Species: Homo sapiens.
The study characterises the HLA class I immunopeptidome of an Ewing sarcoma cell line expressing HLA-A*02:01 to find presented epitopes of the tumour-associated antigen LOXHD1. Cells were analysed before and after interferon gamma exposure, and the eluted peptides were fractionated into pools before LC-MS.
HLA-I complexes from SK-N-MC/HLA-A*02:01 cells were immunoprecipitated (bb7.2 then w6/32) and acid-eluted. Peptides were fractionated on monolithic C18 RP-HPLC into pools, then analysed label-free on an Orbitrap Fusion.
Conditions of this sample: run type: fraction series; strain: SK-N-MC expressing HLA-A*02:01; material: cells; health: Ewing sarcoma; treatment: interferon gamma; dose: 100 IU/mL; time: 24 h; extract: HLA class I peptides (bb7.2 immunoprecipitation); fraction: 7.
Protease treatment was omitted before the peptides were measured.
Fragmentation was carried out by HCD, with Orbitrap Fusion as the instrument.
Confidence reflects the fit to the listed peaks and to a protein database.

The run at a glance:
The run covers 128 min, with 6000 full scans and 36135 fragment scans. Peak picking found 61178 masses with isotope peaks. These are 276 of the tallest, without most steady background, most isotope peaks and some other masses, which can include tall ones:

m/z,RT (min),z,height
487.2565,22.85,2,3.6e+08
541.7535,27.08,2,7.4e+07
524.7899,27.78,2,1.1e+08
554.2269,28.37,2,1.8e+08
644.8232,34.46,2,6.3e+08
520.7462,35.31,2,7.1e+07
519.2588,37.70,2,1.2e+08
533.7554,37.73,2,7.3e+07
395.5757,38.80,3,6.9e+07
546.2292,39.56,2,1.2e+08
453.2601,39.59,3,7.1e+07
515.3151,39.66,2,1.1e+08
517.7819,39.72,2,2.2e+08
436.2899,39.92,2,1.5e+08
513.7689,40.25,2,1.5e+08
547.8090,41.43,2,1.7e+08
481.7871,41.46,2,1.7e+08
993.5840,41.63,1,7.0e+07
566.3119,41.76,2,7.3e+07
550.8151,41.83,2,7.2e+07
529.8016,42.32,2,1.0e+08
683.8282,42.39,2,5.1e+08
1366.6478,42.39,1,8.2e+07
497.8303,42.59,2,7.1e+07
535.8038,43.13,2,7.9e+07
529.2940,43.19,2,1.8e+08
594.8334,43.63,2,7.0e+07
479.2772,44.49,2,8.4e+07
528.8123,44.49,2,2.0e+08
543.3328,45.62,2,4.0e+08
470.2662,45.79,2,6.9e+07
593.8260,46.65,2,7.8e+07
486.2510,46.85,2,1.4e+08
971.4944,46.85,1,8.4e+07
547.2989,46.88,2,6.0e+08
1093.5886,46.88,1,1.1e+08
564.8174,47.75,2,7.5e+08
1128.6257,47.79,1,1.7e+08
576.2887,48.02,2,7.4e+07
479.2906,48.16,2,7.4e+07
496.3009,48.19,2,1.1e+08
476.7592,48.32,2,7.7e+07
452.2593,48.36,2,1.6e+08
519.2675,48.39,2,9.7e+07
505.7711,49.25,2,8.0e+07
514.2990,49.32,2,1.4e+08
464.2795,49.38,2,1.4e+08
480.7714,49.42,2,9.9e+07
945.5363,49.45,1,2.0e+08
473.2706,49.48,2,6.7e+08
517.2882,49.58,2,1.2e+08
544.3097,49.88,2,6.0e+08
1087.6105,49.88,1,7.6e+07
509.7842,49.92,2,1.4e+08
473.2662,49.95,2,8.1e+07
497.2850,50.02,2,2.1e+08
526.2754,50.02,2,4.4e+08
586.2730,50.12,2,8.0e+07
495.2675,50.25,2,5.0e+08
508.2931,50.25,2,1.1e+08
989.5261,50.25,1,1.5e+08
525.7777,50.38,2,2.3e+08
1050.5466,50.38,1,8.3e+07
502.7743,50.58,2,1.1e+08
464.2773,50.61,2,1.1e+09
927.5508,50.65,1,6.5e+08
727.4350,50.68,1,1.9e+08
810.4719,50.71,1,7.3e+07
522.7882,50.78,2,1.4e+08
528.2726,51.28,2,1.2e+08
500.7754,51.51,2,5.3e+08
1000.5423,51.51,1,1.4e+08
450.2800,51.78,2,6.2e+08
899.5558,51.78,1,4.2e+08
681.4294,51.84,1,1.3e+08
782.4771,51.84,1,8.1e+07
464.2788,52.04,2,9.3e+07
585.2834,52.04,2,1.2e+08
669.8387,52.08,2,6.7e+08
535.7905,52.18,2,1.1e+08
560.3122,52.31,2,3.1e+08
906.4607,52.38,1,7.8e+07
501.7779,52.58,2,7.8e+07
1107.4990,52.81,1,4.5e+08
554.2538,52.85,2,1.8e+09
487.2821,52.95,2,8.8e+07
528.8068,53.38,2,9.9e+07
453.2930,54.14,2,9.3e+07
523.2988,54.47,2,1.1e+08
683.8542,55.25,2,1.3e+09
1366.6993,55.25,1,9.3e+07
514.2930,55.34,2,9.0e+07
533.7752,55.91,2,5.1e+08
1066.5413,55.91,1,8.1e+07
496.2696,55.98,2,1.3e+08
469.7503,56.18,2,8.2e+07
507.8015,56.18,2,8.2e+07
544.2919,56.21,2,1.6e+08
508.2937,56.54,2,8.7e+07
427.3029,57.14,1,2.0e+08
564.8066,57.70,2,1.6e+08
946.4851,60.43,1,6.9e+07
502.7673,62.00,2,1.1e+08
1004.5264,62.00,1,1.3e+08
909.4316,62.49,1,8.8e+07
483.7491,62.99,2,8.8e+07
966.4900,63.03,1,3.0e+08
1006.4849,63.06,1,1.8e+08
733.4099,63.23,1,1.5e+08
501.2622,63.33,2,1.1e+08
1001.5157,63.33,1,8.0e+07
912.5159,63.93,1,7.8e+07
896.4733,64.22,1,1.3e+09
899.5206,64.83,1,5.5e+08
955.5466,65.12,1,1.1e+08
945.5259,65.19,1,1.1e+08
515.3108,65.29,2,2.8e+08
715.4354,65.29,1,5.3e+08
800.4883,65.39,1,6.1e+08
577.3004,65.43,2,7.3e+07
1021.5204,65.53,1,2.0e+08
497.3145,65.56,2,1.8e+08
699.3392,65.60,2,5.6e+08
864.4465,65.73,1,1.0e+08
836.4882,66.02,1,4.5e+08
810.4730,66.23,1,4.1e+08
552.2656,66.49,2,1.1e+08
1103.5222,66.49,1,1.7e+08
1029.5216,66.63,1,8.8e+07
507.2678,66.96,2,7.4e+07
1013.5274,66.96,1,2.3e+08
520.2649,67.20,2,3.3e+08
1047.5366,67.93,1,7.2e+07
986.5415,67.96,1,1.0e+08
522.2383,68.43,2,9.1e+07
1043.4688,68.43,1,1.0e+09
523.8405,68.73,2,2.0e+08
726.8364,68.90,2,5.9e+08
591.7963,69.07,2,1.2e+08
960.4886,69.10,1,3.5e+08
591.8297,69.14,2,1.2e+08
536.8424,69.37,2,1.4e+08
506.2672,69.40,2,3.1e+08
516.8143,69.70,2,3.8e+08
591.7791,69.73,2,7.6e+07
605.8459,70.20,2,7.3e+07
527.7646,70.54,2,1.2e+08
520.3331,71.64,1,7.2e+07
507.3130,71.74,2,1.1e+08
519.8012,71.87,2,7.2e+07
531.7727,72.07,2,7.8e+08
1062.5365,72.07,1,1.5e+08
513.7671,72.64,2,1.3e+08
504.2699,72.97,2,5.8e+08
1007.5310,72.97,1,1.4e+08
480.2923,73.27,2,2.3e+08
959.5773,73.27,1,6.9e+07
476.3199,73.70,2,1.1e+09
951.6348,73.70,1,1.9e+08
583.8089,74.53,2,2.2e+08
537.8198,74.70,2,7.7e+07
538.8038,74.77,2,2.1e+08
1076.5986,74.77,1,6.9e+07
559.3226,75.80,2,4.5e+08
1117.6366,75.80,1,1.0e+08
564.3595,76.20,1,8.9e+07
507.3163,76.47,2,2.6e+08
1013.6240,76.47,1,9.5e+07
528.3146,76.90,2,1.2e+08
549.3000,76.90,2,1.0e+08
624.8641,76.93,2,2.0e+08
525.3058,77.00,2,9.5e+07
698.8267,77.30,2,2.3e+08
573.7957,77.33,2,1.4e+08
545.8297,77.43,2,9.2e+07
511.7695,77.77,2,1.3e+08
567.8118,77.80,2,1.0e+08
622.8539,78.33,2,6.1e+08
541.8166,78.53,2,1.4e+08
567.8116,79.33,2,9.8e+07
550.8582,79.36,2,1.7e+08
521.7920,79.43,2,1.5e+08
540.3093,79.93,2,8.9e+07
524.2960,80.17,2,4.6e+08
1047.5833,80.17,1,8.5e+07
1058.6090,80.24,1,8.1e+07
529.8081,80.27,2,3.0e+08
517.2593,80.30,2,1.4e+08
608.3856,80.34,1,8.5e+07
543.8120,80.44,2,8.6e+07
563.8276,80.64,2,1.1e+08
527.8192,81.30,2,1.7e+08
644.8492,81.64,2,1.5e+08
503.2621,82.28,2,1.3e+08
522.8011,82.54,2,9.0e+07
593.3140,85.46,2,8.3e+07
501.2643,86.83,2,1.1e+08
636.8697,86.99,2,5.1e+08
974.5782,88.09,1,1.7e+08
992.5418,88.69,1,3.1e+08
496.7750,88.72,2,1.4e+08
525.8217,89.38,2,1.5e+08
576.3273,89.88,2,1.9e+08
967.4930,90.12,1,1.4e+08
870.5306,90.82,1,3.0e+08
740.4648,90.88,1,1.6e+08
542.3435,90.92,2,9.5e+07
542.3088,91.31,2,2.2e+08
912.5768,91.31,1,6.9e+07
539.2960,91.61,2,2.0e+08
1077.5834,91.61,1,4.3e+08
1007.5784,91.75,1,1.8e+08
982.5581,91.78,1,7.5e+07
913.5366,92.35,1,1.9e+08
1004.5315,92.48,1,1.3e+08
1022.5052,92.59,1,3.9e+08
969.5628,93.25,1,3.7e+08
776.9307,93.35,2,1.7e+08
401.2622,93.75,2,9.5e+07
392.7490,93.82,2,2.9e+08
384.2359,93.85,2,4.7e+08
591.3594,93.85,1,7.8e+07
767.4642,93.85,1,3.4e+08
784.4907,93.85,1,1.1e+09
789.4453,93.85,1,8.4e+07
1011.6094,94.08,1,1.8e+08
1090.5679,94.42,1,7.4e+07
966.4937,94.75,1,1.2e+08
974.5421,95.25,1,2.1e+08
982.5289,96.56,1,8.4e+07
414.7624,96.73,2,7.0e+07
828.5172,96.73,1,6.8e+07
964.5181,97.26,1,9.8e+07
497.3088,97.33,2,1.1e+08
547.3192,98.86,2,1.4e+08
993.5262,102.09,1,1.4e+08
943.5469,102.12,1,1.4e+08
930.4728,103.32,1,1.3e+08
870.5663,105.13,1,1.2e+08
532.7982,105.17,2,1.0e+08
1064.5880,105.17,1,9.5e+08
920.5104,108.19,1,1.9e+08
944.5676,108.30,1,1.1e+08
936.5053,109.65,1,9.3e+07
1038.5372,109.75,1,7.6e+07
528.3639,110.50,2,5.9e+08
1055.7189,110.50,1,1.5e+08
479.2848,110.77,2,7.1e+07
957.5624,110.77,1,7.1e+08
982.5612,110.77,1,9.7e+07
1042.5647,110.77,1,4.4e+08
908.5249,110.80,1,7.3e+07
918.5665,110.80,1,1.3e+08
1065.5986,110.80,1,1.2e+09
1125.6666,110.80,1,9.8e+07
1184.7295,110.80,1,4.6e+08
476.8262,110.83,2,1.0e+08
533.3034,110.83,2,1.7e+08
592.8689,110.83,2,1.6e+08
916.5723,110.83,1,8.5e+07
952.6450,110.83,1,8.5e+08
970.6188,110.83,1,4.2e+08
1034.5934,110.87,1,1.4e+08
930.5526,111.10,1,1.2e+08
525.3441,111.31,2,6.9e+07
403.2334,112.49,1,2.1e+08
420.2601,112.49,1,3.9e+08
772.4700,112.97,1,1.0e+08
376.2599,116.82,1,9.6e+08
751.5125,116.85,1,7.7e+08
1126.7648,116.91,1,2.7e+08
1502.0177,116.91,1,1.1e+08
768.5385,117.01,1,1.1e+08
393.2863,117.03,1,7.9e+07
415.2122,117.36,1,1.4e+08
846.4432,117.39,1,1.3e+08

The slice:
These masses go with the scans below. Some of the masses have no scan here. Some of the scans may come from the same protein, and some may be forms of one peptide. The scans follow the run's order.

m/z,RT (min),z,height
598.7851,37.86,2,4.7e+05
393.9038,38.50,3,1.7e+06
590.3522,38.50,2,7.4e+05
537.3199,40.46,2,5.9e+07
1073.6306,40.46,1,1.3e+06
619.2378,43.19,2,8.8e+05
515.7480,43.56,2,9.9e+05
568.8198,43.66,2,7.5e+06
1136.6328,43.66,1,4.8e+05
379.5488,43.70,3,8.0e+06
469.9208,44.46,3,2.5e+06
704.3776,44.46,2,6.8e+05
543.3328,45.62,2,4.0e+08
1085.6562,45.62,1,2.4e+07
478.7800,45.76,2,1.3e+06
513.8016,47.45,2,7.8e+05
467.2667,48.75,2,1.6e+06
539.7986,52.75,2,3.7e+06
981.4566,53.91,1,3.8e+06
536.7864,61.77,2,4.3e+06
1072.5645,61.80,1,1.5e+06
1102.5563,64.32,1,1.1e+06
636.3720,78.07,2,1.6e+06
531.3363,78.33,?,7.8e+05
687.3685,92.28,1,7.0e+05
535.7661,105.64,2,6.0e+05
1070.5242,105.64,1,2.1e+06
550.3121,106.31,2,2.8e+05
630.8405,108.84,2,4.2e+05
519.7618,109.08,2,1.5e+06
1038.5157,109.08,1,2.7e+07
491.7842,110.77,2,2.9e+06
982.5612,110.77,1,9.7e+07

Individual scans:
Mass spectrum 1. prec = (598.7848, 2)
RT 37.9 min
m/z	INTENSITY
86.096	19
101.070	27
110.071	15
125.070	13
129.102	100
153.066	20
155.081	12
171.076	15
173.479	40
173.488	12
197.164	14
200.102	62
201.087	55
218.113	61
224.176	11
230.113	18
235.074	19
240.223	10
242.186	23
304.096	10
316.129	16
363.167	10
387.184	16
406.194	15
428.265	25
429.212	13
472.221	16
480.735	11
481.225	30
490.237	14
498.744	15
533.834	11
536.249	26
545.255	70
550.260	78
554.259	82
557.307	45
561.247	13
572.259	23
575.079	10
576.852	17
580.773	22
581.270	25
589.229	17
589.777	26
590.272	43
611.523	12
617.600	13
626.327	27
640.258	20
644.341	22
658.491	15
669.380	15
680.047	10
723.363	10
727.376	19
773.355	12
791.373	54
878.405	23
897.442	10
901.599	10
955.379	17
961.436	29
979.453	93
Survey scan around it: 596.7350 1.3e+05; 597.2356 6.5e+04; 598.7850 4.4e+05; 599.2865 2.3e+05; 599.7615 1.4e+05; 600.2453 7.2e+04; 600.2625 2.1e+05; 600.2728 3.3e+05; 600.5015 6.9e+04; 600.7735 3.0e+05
Annotated peaks:
979.453: b8+
554.259: b9++
545.255: b9-H2O++
200.102: y2-H2O+
218.113: y2+
201.087: y2-NH3+
791.373: b6+
557.307: b4+
590.272: precursor-NH3++
481.225: b8-H2O++
961.436: b8-H2O+
101.070: Q immonium
626.327: b5-H2O+
589.777: precursor-H2O++
428.265: b3+
878.405: b7+
242.186: b2+
644.341: b5+
640.258: y6+
86.096: L/I immonium
727.376: b6-CH4SO+
235.074: internal SM[Oxidation]
230.113: internal TQ
955.379: y8+
387.184: b6-H2O++
316.129: internal WE
406.194: y4+
429.212: internal LWE
773.355: b6-H2O+
224.176: b2-H2O+
First choice: KLWESM[Oxidation]STQA
Confidence: near certain, 99%
Protein: Acetyl-CoA carboxylase 1 (ACACA, Q13085)

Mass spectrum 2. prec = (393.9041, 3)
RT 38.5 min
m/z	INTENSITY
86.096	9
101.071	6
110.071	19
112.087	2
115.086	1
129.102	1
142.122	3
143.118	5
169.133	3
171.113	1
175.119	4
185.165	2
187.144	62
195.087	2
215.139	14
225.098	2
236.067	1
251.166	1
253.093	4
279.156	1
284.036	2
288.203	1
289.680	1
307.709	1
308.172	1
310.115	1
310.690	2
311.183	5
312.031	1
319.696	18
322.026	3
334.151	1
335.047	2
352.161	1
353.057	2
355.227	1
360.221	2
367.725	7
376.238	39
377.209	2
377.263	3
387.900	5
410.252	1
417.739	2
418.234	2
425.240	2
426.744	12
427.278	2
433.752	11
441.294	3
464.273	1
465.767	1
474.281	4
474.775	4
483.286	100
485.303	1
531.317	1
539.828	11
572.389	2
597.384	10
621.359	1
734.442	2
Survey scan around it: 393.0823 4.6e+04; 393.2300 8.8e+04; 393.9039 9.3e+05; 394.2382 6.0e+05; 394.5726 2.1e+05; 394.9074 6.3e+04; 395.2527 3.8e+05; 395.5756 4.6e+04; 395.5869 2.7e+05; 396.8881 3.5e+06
Annotated peaks:
483.286: y8++
187.144: a2+
376.238: y6++
110.071: H immonium
215.139: b2+
433.752: y7++
539.828: y9++
597.384: y5-NH3+
86.096: L/I immonium
367.725: y6-NH3++
143.118: internal GI-CO
387.900: precursor-H2O+++
474.775: y8-NH3++
253.093: internal DH
474.281: y8-H2O++
195.087: internal HG
734.442: y6-NH3+
225.098: internal DH-CO
360.221: y9+++
425.240: y7-NH3++
112.087: R-NH3 immonium
427.278: y3-NH3+
288.203: y2+
310.115: internal DHG
352.161: internal VDH
307.709: y5++
171.113: internal GI
464.273: internal HGIR
531.317: y9-NH3++
308.172: internal HGI
First choice: TLVDHGIRRL
Confidence: near certain, 99%
Protein: Acetyl-CoA carboxylase 1 (ACACA, Q13085)

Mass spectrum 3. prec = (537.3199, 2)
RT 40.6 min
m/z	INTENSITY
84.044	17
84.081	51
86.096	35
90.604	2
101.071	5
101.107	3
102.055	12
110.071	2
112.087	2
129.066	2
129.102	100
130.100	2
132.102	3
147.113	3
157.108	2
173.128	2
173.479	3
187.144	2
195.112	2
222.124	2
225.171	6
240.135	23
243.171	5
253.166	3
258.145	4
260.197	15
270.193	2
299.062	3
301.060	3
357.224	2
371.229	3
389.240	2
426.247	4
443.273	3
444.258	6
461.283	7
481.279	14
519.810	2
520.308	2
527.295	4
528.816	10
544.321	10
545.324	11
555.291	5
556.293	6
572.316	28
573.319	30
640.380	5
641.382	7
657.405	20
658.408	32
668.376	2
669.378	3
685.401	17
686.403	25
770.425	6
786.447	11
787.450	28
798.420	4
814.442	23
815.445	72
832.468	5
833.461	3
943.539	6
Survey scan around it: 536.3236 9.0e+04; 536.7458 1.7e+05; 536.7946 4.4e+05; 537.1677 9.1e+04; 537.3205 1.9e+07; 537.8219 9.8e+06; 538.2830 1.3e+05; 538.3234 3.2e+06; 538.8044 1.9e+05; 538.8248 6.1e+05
Annotated peaks:
84.081: K-NH3 immonium
86.096: L/I immonium
572.316: b5+
814.442: b7+
657.405: a6+
685.401: b6+
84.044: E-H2O immonium
260.197: y2+
102.055: E immonium
786.447: a7+
544.321: a5+
444.258: b4+
243.171: y2-NH3+
101.071: Q immonium
555.291: b5-NH3+
426.247: b4-H2O+
101.107: K immonium
253.166: b2-NH3+
132.102: y1+
371.229: y3-H2O+
112.087: R-NH3 immonium
389.240: y3+
357.224: b3+
270.193: b2+
668.376: b6-NH3+
First choice: RLSSQIEKL
Confidence: near certain, 99%
Protein: Nucleoprotein TPR (TPR, P12270)

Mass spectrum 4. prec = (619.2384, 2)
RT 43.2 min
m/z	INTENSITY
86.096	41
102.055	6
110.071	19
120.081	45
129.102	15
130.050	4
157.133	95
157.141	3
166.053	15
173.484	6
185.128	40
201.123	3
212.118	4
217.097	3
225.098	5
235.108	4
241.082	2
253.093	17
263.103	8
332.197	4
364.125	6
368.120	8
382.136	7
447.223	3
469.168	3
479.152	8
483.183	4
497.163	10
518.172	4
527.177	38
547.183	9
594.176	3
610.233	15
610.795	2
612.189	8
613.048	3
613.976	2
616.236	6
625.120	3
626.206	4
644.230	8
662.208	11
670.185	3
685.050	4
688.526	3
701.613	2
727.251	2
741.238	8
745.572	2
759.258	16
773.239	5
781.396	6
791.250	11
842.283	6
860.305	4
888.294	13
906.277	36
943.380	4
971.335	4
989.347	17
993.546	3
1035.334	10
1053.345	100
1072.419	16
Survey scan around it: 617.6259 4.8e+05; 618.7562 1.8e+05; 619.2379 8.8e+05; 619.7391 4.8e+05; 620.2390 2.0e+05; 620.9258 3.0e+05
Annotated peaks:
1053.345: y8+
157.133: a2+
120.081: F immonium
86.096: L/I immonium
185.128: b2+
527.177: y8++
906.277: y7+
110.071: H immonium
989.347: y8-CH4SO+
253.093: internal DH
1072.419: b9+
610.233: precursor-H2O++
166.053: y1+
791.250: y6+
662.208: y5+
497.163: internal DEDH
1035.334: y8-H2O+
547.183: y4+
263.103: internal FD
368.120: internal DHD
382.136: internal EDH
842.283: y7-CH4SO+
364.125: internal EDH-H2O
102.055: E immonium
773.239: y6-H2O+
225.098: internal DH-CO
332.197: b3+
483.183: y4-CH4SO+
235.108: internal FD-CO
518.172: y8-H2O++
943.380: b8+
447.223: b4+
727.251: y6-CH4SO+
First choice: AIFDEDHDEM[Oxidation]
Confidence: near certain, 99%
Protein: GTP cyclohydrolase 1 (GCH1, P30793)

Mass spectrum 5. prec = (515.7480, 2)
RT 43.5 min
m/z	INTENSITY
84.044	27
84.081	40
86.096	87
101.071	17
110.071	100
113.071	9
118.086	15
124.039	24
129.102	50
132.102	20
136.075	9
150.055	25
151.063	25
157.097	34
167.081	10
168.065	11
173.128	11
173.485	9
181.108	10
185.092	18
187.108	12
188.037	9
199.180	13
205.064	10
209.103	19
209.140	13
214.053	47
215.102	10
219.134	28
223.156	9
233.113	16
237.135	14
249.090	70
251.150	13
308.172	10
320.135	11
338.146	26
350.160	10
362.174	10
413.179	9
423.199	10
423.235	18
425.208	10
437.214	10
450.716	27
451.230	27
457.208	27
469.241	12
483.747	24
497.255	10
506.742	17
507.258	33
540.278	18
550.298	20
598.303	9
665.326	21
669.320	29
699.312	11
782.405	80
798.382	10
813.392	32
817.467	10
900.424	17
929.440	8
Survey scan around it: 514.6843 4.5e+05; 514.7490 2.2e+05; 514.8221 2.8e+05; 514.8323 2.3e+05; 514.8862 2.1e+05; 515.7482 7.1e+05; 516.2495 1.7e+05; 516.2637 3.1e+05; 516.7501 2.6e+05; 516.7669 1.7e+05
Annotated peaks:
110.071: H immonium
86.096: L/I immonium
782.405: y7+
249.090: b2+
669.320: y6+
457.208: b8++
84.044: E-H2O immonium
451.230: y4-H2O+
338.146: internal EAH
483.747: precursor-CH4SO++
185.092: b2-CH4SO+
540.278: y5+
506.742: precursor-H2O++
233.113: y2+
118.086: y1+
469.241: y4+
699.312: b6+
320.135: internal EAH-H2O
350.160: b6++
308.172: internal AHV
798.382: b7+
215.102: y2-H2O+
437.214: internal EAHV
362.174: b3+
423.199: internal AHVD
929.440: y8+
First choice: TM[Oxidation]IEAHVDV
Confidence: near certain, 99%
Protein: Small ribosomal subunit protein eS1 (RPS3A, P61247)
Looks chimeric with: HLM[Oxidation]VTSQSL, 2+, precursor 516.26. Ions: y1+ 132.102, y2+ 219.134, b2+ 251.150, b4+ 497.255, b5+ 598.303, b7+ 813.392, b8+ 900.424

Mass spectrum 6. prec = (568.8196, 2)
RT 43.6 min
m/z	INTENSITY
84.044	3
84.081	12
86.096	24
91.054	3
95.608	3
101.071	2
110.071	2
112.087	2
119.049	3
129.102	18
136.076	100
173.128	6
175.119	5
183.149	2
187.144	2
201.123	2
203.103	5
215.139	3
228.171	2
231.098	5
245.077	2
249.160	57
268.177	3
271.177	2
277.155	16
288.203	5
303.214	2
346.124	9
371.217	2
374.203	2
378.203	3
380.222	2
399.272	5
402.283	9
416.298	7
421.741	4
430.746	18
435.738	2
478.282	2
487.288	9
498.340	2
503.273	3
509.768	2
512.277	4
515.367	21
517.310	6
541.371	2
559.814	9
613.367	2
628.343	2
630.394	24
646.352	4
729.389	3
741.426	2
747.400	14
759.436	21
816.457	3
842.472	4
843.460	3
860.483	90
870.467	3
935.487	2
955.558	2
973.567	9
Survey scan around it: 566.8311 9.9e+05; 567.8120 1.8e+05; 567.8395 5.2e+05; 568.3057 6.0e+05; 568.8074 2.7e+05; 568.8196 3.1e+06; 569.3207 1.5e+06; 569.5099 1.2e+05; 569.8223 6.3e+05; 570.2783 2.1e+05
Annotated peaks:
136.076: Y immonium
860.483: y7+
249.160: a2+
630.394: y5+
86.096: L/I immonium
759.436: y6+
515.367: y4+
430.746: y7++
277.155: b2+
84.081: K-NH3 immonium
346.124: internal TED
973.567: y8+
487.288: y8++
559.814: precursor-H2O++
416.298: y3+
288.203: y2+
203.103: internal TE-CO
231.098: internal TE
399.272: y3-NH3+
421.741: y7-H2O++
842.472: y7-H2O+
503.273: b8++
843.460: y7-NH3+
215.139: internal LT
378.203: b3+
84.044: E-H2O immonium
271.177: y2-NH3+
478.282: y8-H2O++
380.222: y6++
613.367: y5-NH3+
741.426: y6-H2O+
228.171: internal VK
245.077: internal ED
112.087: R-NH3 immonium
498.340: y4-NH3+
955.558: y8-H2O+
187.144: internal LT-CO
371.217: y6-H2O++
First choice: YLTEDVKRL
Confidence: near certain, 99%
Protein: Nucleoprotein TPR (TPR, P12270)

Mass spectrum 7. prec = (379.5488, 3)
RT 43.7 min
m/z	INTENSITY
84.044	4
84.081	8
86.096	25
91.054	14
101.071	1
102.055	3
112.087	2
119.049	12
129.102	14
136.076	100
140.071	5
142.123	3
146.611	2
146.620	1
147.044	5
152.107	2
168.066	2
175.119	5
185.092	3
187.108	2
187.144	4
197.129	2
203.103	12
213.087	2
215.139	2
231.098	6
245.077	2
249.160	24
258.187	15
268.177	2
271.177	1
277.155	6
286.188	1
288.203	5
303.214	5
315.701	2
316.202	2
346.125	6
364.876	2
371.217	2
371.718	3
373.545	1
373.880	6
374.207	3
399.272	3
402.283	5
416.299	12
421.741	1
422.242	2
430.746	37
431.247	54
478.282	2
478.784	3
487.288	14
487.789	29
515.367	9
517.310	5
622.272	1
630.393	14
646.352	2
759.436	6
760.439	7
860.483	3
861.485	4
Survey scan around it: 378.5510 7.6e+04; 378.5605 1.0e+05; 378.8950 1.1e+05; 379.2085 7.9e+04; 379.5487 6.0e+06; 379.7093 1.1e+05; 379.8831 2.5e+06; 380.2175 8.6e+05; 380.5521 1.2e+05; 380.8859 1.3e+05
The same neutral mass as scan 6, at another charge and at about the same time. Shared peaks include that scan's y2+, y3+, y4+, y5+, y6+, y7+, y7++ and y8++.
Annotated peaks:
136.076: Y immonium
430.746: y7++
86.096: L/I immonium
249.160: a2+
258.187: y4++
630.393: y5+
487.288: y8++
416.299: y3+
203.103: internal TE-CO
515.367: y4+
84.081: K-NH3 immonium
759.436: y6+
231.098: internal TE
346.125: internal TED
277.155: b2+
288.203: y2+
187.144: internal LT-CO
84.044: E-H2O immonium
102.055: E immonium
860.483: y7+
399.272: y3-NH3+
371.217: y6-H2O++
215.139: internal LT
315.701: y5++
197.129: internal LT-H2O
245.077: internal ED
213.087: internal TE-H2O
112.087: R-NH3 immonium
478.282: y8-H2O++
271.177: y2-NH3+
622.272: b5+
373.545: precursor-H2O+++
421.741: y7-H2O++
First choice: YLTEDVKRL
Confidence: near certain, 99%
Protein: Nucleoprotein TPR (TPR, P12270)

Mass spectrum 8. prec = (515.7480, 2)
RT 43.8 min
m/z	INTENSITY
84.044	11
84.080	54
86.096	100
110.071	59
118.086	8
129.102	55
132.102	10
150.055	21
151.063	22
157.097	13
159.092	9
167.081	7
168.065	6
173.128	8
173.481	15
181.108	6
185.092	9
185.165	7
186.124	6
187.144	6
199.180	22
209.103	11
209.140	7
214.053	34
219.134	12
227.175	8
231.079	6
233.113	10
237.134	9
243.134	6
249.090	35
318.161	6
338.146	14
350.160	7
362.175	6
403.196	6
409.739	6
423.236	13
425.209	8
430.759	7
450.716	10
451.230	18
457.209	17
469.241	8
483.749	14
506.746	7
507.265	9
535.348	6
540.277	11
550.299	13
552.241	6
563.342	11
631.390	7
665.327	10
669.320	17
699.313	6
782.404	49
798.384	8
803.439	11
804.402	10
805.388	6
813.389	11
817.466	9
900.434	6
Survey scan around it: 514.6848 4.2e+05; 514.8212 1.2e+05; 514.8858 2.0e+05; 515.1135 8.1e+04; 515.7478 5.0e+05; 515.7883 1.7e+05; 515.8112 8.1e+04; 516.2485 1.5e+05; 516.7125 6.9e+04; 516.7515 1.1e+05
The same precursor as scan 5 and at about the same time. The peaks in common include that scan's b7+, b8++, y1+, y2+, y4+, y5+, y6+ and y7+.
Annotated peaks:
86.096: L/I immonium
110.071: H immonium
782.404: y7+
249.090: b2+
451.230: y4-H2O+
457.209: b8++
669.320: y6+
483.749: precursor-CH4SO++
338.146: internal EAH
84.044: E-H2O immonium
540.277: y5+
233.113: y2+
185.092: b2-CH4SO+
469.241: y4+
118.086: y1+
798.384: b7+
506.746: precursor-H2O++
350.160: b6++
231.079: b2-H2O+
362.175: b3+
699.313: b6+
First choice: TM[Oxidation]IEAHVDV
Confidence: near certain, 99%
Protein: Small ribosomal subunit protein eS1 (RPS3A, P61247)

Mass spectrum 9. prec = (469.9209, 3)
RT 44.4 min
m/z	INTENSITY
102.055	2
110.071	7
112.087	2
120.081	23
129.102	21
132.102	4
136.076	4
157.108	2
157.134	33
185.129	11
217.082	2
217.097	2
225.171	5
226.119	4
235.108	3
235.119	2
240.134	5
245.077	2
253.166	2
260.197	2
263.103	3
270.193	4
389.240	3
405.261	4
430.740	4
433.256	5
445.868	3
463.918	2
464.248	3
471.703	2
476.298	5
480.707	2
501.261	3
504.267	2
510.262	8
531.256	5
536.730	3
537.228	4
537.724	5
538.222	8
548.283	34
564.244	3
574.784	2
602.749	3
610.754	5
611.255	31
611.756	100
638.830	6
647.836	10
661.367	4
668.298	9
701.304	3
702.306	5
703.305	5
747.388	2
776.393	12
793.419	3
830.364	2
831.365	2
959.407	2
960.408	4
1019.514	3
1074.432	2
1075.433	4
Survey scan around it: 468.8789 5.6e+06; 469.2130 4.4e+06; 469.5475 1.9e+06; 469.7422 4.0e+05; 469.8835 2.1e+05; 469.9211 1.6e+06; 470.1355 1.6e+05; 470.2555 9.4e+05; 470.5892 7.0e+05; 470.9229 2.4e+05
Annotated peaks:
548.283: b4+
776.393: b6+
510.262: b8++
638.830: b10++
531.256: b4-NH3+
433.256: b3+
132.102: y1+
136.076: Y immonium
270.193: b2+
430.740: y7++
661.367: b5+
405.261: a3+
1019.514: b8+
464.248: precursor-NH3+++
501.261: b8-H2O++
389.240: y3+
253.166: b2-NH3+
504.267: y4+
574.784: b9++
747.388: y6+
463.918: precursor-H2O+++
112.087: R-NH3 immonium
102.055: E immonium
260.197: y2+
First choice: RLYDLDKDEKI
Confidence: near certain, 99%
Protein: Calcineurin B homologous protein 1 (CHP1, Q99653)

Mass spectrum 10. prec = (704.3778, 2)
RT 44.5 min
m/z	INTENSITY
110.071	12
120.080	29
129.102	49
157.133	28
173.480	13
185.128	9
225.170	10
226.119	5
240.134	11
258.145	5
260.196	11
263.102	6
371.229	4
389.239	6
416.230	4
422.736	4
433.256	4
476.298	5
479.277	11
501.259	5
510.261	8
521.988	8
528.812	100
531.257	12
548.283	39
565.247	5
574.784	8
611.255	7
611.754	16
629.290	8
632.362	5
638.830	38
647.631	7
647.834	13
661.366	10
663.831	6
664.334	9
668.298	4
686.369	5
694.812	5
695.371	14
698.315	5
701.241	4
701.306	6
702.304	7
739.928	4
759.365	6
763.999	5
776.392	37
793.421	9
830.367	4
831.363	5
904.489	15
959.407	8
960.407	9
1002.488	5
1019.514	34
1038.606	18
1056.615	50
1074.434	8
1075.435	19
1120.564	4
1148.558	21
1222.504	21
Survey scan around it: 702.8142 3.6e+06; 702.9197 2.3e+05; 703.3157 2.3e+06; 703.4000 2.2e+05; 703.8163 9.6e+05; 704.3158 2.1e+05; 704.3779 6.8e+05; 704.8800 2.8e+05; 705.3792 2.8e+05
The same neutral mass as scan 9, at another charge and at about the same time. Shared peaks include that scan's b5+, b6+, b8+, b8++, b9++, b10++, y2+ and y3+.
Annotated peaks:
548.283: b4+
638.830: b10++
776.392: b6+
1019.514: b8+
1148.558: b9+
904.489: b7+
695.371: precursor-H2O++
531.257: b4-NH3+
260.196: y2+
661.366: b5+
510.261: b8++
574.784: b9++
389.239: y3+
759.365: b6-NH3+
501.259: b8-H2O++
632.362: y5+
1002.488: b8-NH3+
1120.564: a9+
371.229: y3-H2O+
433.256: b3+
416.230: b3-NH3+
First choice: RLYDLDKDEKI
Confidence: near certain, 99%
Protein: Calcineurin B homologous protein 1 (CHP1, Q99653)

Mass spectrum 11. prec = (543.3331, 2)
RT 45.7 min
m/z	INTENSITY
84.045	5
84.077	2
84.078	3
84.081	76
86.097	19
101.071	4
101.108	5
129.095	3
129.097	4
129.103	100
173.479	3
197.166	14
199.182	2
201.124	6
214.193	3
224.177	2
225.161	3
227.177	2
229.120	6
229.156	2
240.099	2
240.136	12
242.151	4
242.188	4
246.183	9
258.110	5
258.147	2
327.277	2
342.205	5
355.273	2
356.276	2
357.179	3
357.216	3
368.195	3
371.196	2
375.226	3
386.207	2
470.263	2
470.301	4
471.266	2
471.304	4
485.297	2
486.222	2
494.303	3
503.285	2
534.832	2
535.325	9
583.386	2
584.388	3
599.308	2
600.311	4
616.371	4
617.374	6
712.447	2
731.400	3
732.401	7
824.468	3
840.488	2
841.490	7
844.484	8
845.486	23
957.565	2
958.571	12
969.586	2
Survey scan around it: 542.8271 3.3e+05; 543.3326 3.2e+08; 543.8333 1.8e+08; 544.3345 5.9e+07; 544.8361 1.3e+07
Annotated peaks:
84.081: K-NH3 immonium
86.097: L/I immonium
246.183: y2+
844.484: y7+
101.108: a1+
84.045: E-H2O immonium
616.371: y5+
470.301: b4+
242.188: b2+
101.071: Q immonium
214.193: a2+
375.226: y3+
357.216: y3-H2O+
225.161: b2-NH3+
731.400: y6+
583.386: b5+
503.285: y4+
355.273: b3+
840.488: b7+
229.156: y2-NH3+
224.177: b2-H2O+
327.277: a3+
957.565: y8+
First choice: KIIDIQEKV
Confidence: near certain, 99%
Protein: Nucleoprotein TPR (TPR, P12270)

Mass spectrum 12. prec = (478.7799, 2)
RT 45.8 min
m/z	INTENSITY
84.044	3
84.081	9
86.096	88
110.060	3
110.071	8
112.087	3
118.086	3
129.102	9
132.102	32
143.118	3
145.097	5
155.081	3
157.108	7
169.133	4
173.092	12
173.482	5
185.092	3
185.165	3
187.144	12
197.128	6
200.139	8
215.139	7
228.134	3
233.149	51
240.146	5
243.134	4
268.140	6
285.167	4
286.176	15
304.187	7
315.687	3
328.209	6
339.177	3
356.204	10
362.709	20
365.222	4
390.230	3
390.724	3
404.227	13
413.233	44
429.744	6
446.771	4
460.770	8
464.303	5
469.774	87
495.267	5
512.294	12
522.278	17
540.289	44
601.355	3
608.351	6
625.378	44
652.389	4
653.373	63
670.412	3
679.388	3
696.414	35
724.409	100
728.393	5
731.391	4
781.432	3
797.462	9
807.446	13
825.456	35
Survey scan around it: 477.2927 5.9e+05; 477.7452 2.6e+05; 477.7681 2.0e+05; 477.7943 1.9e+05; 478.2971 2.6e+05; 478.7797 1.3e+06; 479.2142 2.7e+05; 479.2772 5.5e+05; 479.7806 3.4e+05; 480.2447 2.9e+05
Annotated peaks:
724.409: b7+
86.096: L/I immonium
469.774: precursor-H2O++
653.373: b6+
233.149: y2+
540.289: b5+
625.378: a6+
413.233: b8++
696.414: a7+
825.456: b8+
132.102: y1+
362.709: b7++
522.278: b5-H2O+
286.176: y3-H2O+
807.446: b8-H2O+
404.227: b8-H2O++
512.294: a5+
173.092: internal AT
356.204: b3+
797.462: a8+
215.139: y2-H2O+
304.187: y3+
328.209: a3+
268.140: b2-NH3+
145.097: internal AT-CO
285.167: b2+
84.044: Q-NH3 immonium
112.087: R-NH3 immonium
339.177: b3-NH3+
185.092: internal PS
155.081: internal AT-H2O
601.355: y6+
First choice: RQAPSIATI
Confidence: near certain, 99%
Protein: Filamin-C (FLNC, Q14315)

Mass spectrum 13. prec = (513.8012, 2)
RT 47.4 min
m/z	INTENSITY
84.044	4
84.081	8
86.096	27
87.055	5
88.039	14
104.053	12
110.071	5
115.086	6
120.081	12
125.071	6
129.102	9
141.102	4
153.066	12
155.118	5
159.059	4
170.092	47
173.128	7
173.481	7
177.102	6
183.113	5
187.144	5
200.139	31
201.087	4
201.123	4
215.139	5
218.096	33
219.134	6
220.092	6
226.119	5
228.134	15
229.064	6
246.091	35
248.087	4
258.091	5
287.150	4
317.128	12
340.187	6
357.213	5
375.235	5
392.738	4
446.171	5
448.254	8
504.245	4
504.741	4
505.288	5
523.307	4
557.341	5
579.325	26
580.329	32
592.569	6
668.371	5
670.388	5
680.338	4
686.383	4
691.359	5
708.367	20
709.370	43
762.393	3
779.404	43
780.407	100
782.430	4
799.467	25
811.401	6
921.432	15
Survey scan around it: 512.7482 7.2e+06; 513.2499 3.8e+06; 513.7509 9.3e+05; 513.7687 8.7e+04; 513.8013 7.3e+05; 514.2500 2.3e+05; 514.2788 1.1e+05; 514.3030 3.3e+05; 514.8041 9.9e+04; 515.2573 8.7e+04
Annotated peaks:
200.139: a2+
86.096: L/I immonium
799.467: y7+
228.134: b2+
84.081: K-NH3 immonium
448.254: b8++
340.187: y3-NH3+
357.213: y3+
87.055: a1+
670.388: b6+
668.371: y6-H2O+
505.288: precursor-NH3++
686.383: y6+
84.044: Q-NH3 immonium
First choice: NILKSNPQL
Confidence: very likely, 95%
Protein: CREB-binding protein (CREBBP, Q92793)
Looks chimeric with: NMAEGFRTV, 2+, precursor 512.75. Ions: y2+ 219.134, b2+ 246.091, b3+ 317.128, y3+ 375.235, b4+ 446.171, y5+ 579.325, y6+ 708.367, y7+ 779.404

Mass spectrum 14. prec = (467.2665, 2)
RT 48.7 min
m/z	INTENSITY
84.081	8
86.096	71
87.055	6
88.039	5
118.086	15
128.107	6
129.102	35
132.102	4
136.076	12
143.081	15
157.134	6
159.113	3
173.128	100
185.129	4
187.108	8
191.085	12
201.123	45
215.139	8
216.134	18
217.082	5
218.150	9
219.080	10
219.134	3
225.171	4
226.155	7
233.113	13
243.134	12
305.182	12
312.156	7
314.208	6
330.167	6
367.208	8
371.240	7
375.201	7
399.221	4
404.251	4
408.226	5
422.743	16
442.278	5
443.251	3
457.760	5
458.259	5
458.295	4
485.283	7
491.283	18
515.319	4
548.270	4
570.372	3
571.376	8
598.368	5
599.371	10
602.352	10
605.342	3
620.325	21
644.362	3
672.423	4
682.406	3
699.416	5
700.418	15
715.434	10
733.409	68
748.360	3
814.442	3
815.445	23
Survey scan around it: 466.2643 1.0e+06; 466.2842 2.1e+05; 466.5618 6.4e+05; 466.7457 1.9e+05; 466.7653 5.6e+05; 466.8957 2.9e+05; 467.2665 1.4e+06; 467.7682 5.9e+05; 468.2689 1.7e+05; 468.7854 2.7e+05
Annotated peaks:
173.128: a2+
86.096: L/I immonium
733.409: y7+
201.123: b2+
620.325: y6+
216.134: internal SK
491.283: y5+
422.743: b8++
305.182: y3+
243.134: internal LE
218.150: y2+
84.081: K-NH3 immonium
215.139: internal LE-CO
367.208: y7++
187.108: internal SV
312.156: internal LES-H2O
314.208: b3+
330.167: internal LES
217.082: internal ES
458.259: precursor-H2O++
404.251: y4+
159.113: internal SV-CO
443.251: b4+
First choice: SILESVSKA
Confidence: near certain, 99%
Protein: Sushi, von Willebrand factor type A, EGF and pentraxin domain-containing protein 1 (SVEP1, Q4LDE5)
Looks chimeric with: RLAGSLTDV, 2+, precursor 466.26. Ions: y1+ 118.086, y2+ 233.113, b5+ 485.283, b6+ 598.368, b7+ 699.416, b8+ 814.442

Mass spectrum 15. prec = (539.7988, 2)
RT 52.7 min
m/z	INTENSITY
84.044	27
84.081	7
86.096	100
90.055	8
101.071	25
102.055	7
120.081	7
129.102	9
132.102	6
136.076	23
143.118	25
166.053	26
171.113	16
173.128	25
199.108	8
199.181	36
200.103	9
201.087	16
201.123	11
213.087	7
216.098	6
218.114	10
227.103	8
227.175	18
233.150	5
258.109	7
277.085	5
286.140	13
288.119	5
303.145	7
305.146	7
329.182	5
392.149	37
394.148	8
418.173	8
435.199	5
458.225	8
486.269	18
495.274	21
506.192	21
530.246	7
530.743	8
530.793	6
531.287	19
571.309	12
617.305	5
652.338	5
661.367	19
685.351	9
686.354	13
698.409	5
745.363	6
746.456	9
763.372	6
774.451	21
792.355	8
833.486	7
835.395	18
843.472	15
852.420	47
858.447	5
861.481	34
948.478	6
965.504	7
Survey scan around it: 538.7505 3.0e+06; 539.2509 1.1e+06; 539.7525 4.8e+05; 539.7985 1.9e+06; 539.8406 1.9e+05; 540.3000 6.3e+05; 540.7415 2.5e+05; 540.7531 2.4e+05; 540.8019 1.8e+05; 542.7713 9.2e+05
Annotated peaks:
86.096: L/I immonium
852.420: y7+
199.181: a2+
861.481: b7+
84.044: Q-NH3 immonium
101.071: Q immonium
136.076: Y immonium
774.451: b6+
495.274: b8++
531.287: precursor-NH3++
661.367: b5+
227.175: b2+
486.269: b8-H2O++
835.395: y7-NH3+
201.087: y2-NH3+
843.472: b7-H2O+
218.114: y2+
200.103: y2-H2O+
746.456: a6+
90.055: y1+
833.486: a7+
965.504: y8+
305.146: y3+
216.098: internal SQ
948.478: y8-NH3+
530.793: precursor-H2O++
288.119: y3-NH3+
435.199: internal YRD
First choice: LLYRDLSQA
Confidence: near certain, 99%
Protein: Unconventional myosin-Ib (MYO1B, O43795)
Looks chimeric with: SLQELNPEM[Oxidation], 2+, precursor 538.75. Ions: y1+ 166.053, b2+ 201.123, b3+ 329.182, y3+ 392.149, b4+ 458.225, y4+ 506.192, b5+ 571.309, b6+ 685.351

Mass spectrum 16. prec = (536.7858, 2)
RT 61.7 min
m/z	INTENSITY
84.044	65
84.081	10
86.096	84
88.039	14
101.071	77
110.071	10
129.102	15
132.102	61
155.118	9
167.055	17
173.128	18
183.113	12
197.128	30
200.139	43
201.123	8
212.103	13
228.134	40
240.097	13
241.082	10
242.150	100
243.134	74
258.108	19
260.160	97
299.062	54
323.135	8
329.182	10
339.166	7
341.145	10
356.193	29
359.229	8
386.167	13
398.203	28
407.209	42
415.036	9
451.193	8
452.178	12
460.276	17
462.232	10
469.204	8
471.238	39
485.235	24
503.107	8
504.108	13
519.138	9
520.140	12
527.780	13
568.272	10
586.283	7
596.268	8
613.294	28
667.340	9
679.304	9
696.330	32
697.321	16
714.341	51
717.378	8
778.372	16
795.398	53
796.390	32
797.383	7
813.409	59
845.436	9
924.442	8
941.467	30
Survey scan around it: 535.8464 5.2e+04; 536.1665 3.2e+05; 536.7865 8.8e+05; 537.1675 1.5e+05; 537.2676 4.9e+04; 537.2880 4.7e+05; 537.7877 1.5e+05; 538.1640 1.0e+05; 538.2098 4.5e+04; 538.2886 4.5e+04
Annotated peaks:
242.150: y2-H2O+
260.160: y2+
86.096: L/I immonium
101.071: Q immonium
243.134: y2-NH3+
84.044: E-H2O immonium
132.102: y1+
813.409: b7+
795.398: b7-H2O+
714.341: b6+
200.139: a2+
228.134: b2+
796.390: b7-NH3+
696.330: b6-H2O+
941.467: b8+
356.193: b3+
613.294: b5+
485.235: b4+
258.108: internal QE
173.128: internal TV-CO
460.276: y4+
697.321: b6-NH3+
240.097: internal QE-H2O
527.780: precursor-H2O++
386.167: internal QEQ
183.113: internal TV-H2O
329.182: internal QTV
845.436: y7+
201.123: internal TV
924.442: b8-NH3+
596.268: b5-NH3+
359.229: y3+
717.378: y6+
339.166: b3-NH3+
First choice: NLQEQTVQL
Confidence: near certain, 99%
Protein: Nucleoprotein TPR (TPR, P12270)

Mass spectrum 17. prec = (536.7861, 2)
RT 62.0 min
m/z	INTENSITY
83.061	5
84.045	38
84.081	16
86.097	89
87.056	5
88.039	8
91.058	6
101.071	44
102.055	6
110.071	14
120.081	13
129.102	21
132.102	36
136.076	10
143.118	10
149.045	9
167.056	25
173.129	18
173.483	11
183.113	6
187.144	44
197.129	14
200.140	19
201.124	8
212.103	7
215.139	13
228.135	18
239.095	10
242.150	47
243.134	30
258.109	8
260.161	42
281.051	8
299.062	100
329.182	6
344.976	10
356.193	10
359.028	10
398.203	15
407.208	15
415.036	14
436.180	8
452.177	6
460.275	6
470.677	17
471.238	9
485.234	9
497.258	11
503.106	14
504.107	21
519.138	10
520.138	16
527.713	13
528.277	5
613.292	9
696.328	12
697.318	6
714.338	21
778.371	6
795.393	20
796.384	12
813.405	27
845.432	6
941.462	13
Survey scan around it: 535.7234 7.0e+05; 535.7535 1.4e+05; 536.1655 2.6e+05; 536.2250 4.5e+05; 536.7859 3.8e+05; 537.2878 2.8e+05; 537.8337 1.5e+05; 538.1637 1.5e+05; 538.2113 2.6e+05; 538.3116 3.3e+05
The same precursor as scan 16 and at about the same time. The peaks in common include that scan's b5+, b6+, b7+, b8+, y1+, y2+, y4+ and y7+.
Annotated peaks:
86.097: L/I immonium
242.150: y2-H2O+
101.071: Q immonium
260.161: y2+
84.045: E-H2O immonium
132.102: y1+
243.134: y2-NH3+
813.405: b7+
714.338: b6+
795.393: b7-H2O+
200.140: a2+
228.135: b2+
941.462: b8+
696.328: b6-H2O+
796.384: b7-NH3+
356.193: b3+
613.292: b5+
485.234: b4+
102.055: E immonium
697.318: b6-NH3+
460.275: y4+
329.182: internal QTV
845.432: y7+
87.056: a1+
528.277: precursor-NH3++
First choice: NLQEQTVQL
Confidence: near certain, 99%
Protein: Nucleoprotein TPR (TPR, P12270)

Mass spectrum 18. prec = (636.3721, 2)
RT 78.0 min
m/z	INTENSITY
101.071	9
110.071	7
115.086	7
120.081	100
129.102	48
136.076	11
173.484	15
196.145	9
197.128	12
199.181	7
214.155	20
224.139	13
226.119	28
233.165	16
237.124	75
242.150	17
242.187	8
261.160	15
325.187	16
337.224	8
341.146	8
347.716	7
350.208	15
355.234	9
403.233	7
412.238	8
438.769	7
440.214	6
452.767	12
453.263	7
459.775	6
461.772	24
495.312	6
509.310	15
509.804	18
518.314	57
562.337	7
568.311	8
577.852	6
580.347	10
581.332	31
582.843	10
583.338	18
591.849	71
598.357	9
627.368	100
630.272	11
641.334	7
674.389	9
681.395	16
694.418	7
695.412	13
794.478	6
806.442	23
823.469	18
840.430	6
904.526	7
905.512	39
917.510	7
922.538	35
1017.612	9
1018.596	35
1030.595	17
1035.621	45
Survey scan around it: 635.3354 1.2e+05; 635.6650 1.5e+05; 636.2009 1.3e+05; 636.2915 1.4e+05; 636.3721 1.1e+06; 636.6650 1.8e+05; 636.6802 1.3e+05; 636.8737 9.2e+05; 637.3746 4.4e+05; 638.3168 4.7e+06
Annotated peaks:
120.081: F immonium
627.368: precursor-H2O++
237.124: y2+
591.849: b10++
518.314: b9++
1035.621: b9+
905.512: b8-NH3+
922.538: b8+
1018.596: b9-NH3+
581.332: b5-NH3+
226.119: internal PQ
461.772: b8++
806.442: b7-NH3+
214.155: a2+
583.338: b10-NH3++
823.469: b7+
509.804: b9-NH3++
242.150: b2+
1030.595: y9+
233.165: internal LF-CO
325.187: internal PQV
509.310: b9-H2O++
350.208: y3+
261.160: internal LF
224.139: b2-H2O+
695.412: b6+
452.767: b8-H2O++
580.347: b5-H2O+
582.843: b10-H2O++
101.071: a1+
598.357: b5+
1017.612: b9-H2O+
355.234: b3+
674.389: y6+
337.224: b3-H2O+
242.187: internal LK
341.146: internal DPQ
412.238: b7++
453.263: b8-NH3++
904.526: b8-H2O+
403.233: b7-H2O++
917.510: y8+
440.214: internal DPQV
First choice: QLLKDPQVLFA
Confidence: near certain, 99%
Protein: DNA-directed RNA polymerase II subunit RPB11-b2 (POLR2J3, Q9H1A7) (or a close relative)

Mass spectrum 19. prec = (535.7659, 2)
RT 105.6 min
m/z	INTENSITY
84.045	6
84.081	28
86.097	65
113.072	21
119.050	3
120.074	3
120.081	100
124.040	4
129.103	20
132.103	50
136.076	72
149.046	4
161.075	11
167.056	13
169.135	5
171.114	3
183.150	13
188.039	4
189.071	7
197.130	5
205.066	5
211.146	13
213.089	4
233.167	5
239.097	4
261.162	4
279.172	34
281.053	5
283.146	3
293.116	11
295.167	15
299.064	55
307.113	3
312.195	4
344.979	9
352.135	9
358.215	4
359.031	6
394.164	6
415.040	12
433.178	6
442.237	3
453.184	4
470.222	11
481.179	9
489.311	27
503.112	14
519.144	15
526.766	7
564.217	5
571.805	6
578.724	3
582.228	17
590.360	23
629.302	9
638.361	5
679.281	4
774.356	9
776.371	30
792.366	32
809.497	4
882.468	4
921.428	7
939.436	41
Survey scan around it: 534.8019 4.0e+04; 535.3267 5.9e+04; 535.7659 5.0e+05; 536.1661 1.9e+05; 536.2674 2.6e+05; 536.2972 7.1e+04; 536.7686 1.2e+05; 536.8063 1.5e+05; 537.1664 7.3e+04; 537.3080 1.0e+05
Annotated peaks:
120.081: F immonium
136.076: Y immonium
86.097: L/I immonium
132.103: y1+
939.436: b8+
279.172: y2+
792.366: b7+
489.311: y4+
590.360: y5+
582.228: b5+
183.150: internal PL-CO
211.146: internal PL
293.116: internal YE
161.075: a2+
774.356: b7-H2O+
481.179: b4+
352.135: b3+
921.428: b8-H2O+
526.766: precursor-H2O++
189.071: b2+
84.045: E-H2O immonium
394.164: internal YET
564.217: b5-H2O+
358.215: internal PLF
882.468: y7+
261.162: y2-H2O+
312.195: internal TPL
453.184: a4+
679.281: b6+
First choice: GMYETPLFL
Confidence: near certain, 99%
Protein: Nucleoprotein TPR (TPR, P12270)

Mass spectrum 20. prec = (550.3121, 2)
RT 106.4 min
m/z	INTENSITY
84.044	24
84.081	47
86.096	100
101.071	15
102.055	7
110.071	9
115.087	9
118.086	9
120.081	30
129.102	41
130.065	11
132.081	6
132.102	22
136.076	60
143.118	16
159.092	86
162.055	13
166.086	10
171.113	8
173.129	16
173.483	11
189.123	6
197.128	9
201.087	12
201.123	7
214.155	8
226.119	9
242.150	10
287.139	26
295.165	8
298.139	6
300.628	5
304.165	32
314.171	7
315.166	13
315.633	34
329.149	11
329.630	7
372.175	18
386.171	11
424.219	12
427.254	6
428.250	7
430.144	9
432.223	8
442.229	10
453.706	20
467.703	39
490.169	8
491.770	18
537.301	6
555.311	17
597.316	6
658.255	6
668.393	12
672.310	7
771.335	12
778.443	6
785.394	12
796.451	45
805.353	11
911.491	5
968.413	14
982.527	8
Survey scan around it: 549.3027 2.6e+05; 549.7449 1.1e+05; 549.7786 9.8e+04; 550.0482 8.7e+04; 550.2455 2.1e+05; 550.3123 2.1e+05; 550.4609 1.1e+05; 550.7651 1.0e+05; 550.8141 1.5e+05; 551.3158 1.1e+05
Annotated peaks:
86.096: L/I immonium
159.092: W immonium
796.451: b7+
304.165: y2+
84.044: E-H2O immonium
555.311: b5+
101.071: a1+
668.393: b6+
424.219: b4-H2O+
442.229: b4+
242.150: b2+
118.086: y1+
214.155: a2+
982.527: b8+
432.223: y3+
314.171: internal IAE
102.055: E immonium
778.443: b7-H2O+
537.301: b5-H2O+
427.254: internal IAEI
First choice: QIAEIIQWV
Confidence: very likely, 95%
Protein: Serine/threonine-protein kinase MRCK beta (CDC42BPB, Q9Y5S2)

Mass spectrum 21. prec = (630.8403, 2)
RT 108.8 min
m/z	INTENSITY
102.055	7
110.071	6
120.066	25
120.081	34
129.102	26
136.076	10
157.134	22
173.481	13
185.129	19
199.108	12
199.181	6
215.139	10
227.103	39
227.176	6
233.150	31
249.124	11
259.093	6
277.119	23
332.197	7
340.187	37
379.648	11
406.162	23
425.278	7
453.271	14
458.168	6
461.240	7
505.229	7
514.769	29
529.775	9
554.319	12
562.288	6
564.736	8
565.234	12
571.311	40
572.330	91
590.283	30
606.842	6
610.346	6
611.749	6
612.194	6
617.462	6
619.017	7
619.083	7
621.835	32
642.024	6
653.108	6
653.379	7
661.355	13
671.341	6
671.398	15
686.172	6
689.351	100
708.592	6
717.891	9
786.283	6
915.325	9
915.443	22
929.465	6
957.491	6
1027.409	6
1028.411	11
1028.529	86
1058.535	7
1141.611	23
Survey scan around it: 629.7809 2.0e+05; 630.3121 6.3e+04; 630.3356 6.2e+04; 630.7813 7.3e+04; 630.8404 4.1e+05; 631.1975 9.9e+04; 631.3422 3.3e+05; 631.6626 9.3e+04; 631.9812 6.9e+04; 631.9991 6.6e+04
Annotated peaks:
689.351: b6+
572.330: y5+
1028.529: b9+
227.103: internal PE
340.187: internal PEL
120.081: F immonium
621.835: precursor-H2O++
233.150: y2+
590.283: b5+
120.066: y1+
277.119: internal FE
406.162: internal FEE
1141.611: b10+
915.443: b8+
157.134: a2+
185.129: b2+
671.398: y6+
453.271: internal PELL
661.355: a6+
554.319: y5-H2O+
199.108: internal PE-CO
249.124: internal FE-CO
215.139: y2-H2O+
102.055: y1-H2O+
332.197: b3+
1058.535: y9-H2O+
461.240: b4+
505.229: internal FEEV
227.176: internal LL
199.181: internal LL-CO
259.093: internal EE
671.341: b6-H2O+
562.288: a5+
First choice: ALFEEVPELLT
Confidence: near certain, 99%
Protein: Bifunctional purine biosynthesis protein ATIC (ATIC, P31939)

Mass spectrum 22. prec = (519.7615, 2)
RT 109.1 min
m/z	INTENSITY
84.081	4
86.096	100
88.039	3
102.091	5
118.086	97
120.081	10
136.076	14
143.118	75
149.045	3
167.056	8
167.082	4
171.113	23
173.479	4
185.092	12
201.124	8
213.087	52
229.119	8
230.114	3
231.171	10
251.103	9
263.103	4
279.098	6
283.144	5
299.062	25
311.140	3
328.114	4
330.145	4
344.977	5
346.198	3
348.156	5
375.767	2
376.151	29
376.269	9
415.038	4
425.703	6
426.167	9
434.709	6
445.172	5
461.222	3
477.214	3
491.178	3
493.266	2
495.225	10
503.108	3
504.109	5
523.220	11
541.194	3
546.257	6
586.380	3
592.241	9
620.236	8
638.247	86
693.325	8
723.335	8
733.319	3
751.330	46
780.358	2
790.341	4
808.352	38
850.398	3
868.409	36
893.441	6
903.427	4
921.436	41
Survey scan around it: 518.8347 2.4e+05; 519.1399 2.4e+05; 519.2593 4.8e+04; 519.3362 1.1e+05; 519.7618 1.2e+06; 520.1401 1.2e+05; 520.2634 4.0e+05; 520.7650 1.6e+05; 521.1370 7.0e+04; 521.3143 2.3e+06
Annotated peaks:
86.096: L/I immonium
118.086: y1+
638.247: internal PDYFD
143.118: a2+
213.087: internal PD
751.330: internal PDYFDI
921.436: b8+
808.352: b7+
868.409: y7+
376.151: internal PDY
171.113: b2+
136.076: Y immonium
185.092: internal PD-CO
523.220: internal PDYF
231.171: y2+
120.081: F immonium
426.167: internal DYF
251.103: internal DY-CO
693.325: b6+
201.124: internal DI-CO
229.119: internal DI
546.257: b5+
893.441: a8+
279.098: internal DY
283.144: internal YF-CO
263.103: internal FD
790.341: b7-H2O+
903.427: b8-H2O+
850.398: y7-H2O+
346.198: y3+
88.039: D immonium
541.194: internal DYFD
311.140: internal YF
493.266: y4+
780.358: a7+
First choice: GIPDYFDIV
Confidence: near certain, 99%
Protein: CREB-binding protein (CREBBP, Q92793) (or a close relative)

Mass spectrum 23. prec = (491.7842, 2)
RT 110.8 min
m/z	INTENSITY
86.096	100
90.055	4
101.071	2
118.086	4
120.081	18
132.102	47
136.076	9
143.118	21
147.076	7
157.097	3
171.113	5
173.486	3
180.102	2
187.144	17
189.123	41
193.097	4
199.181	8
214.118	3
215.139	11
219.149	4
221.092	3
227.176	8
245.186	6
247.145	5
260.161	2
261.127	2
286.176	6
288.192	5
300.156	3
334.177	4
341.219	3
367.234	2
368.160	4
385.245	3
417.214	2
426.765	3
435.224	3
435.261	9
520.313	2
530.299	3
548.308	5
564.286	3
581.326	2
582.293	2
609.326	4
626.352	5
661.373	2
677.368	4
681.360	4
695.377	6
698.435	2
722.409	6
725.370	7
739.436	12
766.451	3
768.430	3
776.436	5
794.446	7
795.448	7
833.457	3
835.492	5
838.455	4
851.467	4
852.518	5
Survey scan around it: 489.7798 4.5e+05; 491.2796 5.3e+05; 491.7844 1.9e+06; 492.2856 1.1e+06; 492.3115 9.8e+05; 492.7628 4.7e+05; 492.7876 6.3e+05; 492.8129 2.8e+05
Annotated peaks:
86.096: L/I immonium
132.102: y1+
189.123: y2+
120.081: F immonium
187.144: a2+
215.139: b2+
435.261: y4+
136.076: Y immonium
199.181: internal LI-CO
227.176: internal LI
794.446: b7+
695.377: b6+
548.308: b5+
776.436: b7-H2O+
171.113: y2-H2O+
247.145: internal FV
288.192: y3+
368.160: internal GYF
219.149: internal FV-CO
193.097: internal GY-CO
677.368: b6-H2O+
851.467: b8+
334.177: internal IGY
768.430: y7+
530.299: b5-H2O+
385.245: b4+
833.457: b8-H2O+
221.092: internal GY
766.451: a7+
157.097: internal VG
367.234: b4-H2O+
520.313: a5+
First choice: TLIGYFVGL
Confidence: very likely, 95%
Protein: Signal peptide peptidase-like 3 (SPPL3, Q8TCT6)

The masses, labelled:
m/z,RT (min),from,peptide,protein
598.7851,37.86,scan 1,KLWESM[Oxidation]STQA,ACACA
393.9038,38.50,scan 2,TLVDHGIRRL,ACACA
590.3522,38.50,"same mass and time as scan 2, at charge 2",TLVDHGIRRL,ACACA
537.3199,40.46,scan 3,RLSSQIEKL,TPR
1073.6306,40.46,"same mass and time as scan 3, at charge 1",RLSSQIEKL,TPR
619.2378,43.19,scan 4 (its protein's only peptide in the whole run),AIFDEDHDEM[Oxidation],GCH1 (rests on one peptide)
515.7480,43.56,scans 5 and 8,TM[Oxidation]IEAHVDV,RPS3A
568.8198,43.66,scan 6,YLTEDVKRL,TPR
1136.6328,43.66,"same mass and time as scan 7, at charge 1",YLTEDVKRL,TPR
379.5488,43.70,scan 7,YLTEDVKRL,TPR
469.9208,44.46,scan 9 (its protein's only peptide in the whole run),RLYDLDKDEKI,CHP1 (rests on one peptide)
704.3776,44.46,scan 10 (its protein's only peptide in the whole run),RLYDLDKDEKI,CHP1 (rests on one peptide)
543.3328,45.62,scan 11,KIIDIQEKV,TPR
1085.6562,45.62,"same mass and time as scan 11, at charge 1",KIIDIQEKV,TPR
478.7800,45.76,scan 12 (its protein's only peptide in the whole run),RQAPSIATI,FLNC (rests on one peptide)
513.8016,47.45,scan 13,NILKSNPQL,CREBBP
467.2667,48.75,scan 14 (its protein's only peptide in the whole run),SILESVSKA,SVEP1 (rests on one peptide)
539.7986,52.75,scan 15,LLYRDLSQA,MYO1B
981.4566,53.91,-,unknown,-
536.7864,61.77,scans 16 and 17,NLQEQTVQL,TPR
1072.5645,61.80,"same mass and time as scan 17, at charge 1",NLQEQTVQL,TPR
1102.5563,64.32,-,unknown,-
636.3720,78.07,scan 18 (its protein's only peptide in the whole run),QLLKDPQVLFA,POLR2J3 (or a close relative) (rests on one peptide)
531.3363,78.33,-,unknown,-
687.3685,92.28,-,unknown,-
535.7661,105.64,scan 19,GMYETPLFL,TPR
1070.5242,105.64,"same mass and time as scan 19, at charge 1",GMYETPLFL,TPR
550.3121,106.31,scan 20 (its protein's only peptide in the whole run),QIAEIIQWV,CDC42BPB (rests on one peptide)
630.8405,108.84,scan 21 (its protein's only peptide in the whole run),ALFEEVPELLT,ATIC (rests on one peptide)
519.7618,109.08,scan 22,GIPDYFDIV,CREBBP (or a close relative)
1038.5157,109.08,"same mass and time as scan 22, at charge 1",GIPDYFDIV,CREBBP (or a close relative)
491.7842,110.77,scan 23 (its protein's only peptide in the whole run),TLIGYFVGL,SPPL3 (rests on one peptide)
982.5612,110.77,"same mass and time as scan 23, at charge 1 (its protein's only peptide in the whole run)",TLIGYFVGL,SPPL3 (rests on one peptide)

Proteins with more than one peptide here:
- Scans 1 and 2: 2 peptides of Acetyl-CoA carboxylase 1 (ACACA, Q13085). These scans cover residues 1318-1327 and 1611-1620 of its 2346 residues.
- Scans 3, 6, 7, 11, 16, 17 and 19: 5 peptides of Nucleoprotein TPR (TPR, P12270). These scans cover residues 140-148, 836-844, 1420-1428, 1513-1521 and 2192-2200 of its 2363 residues.
- Scans 13 and 22: 2 peptides of CREB-binding protein (CREBBP, Q92793). These scans cover residues 1121-1129 and 2088-2096 of its 2442 residues. 1 of the peptides could also come from a close relative.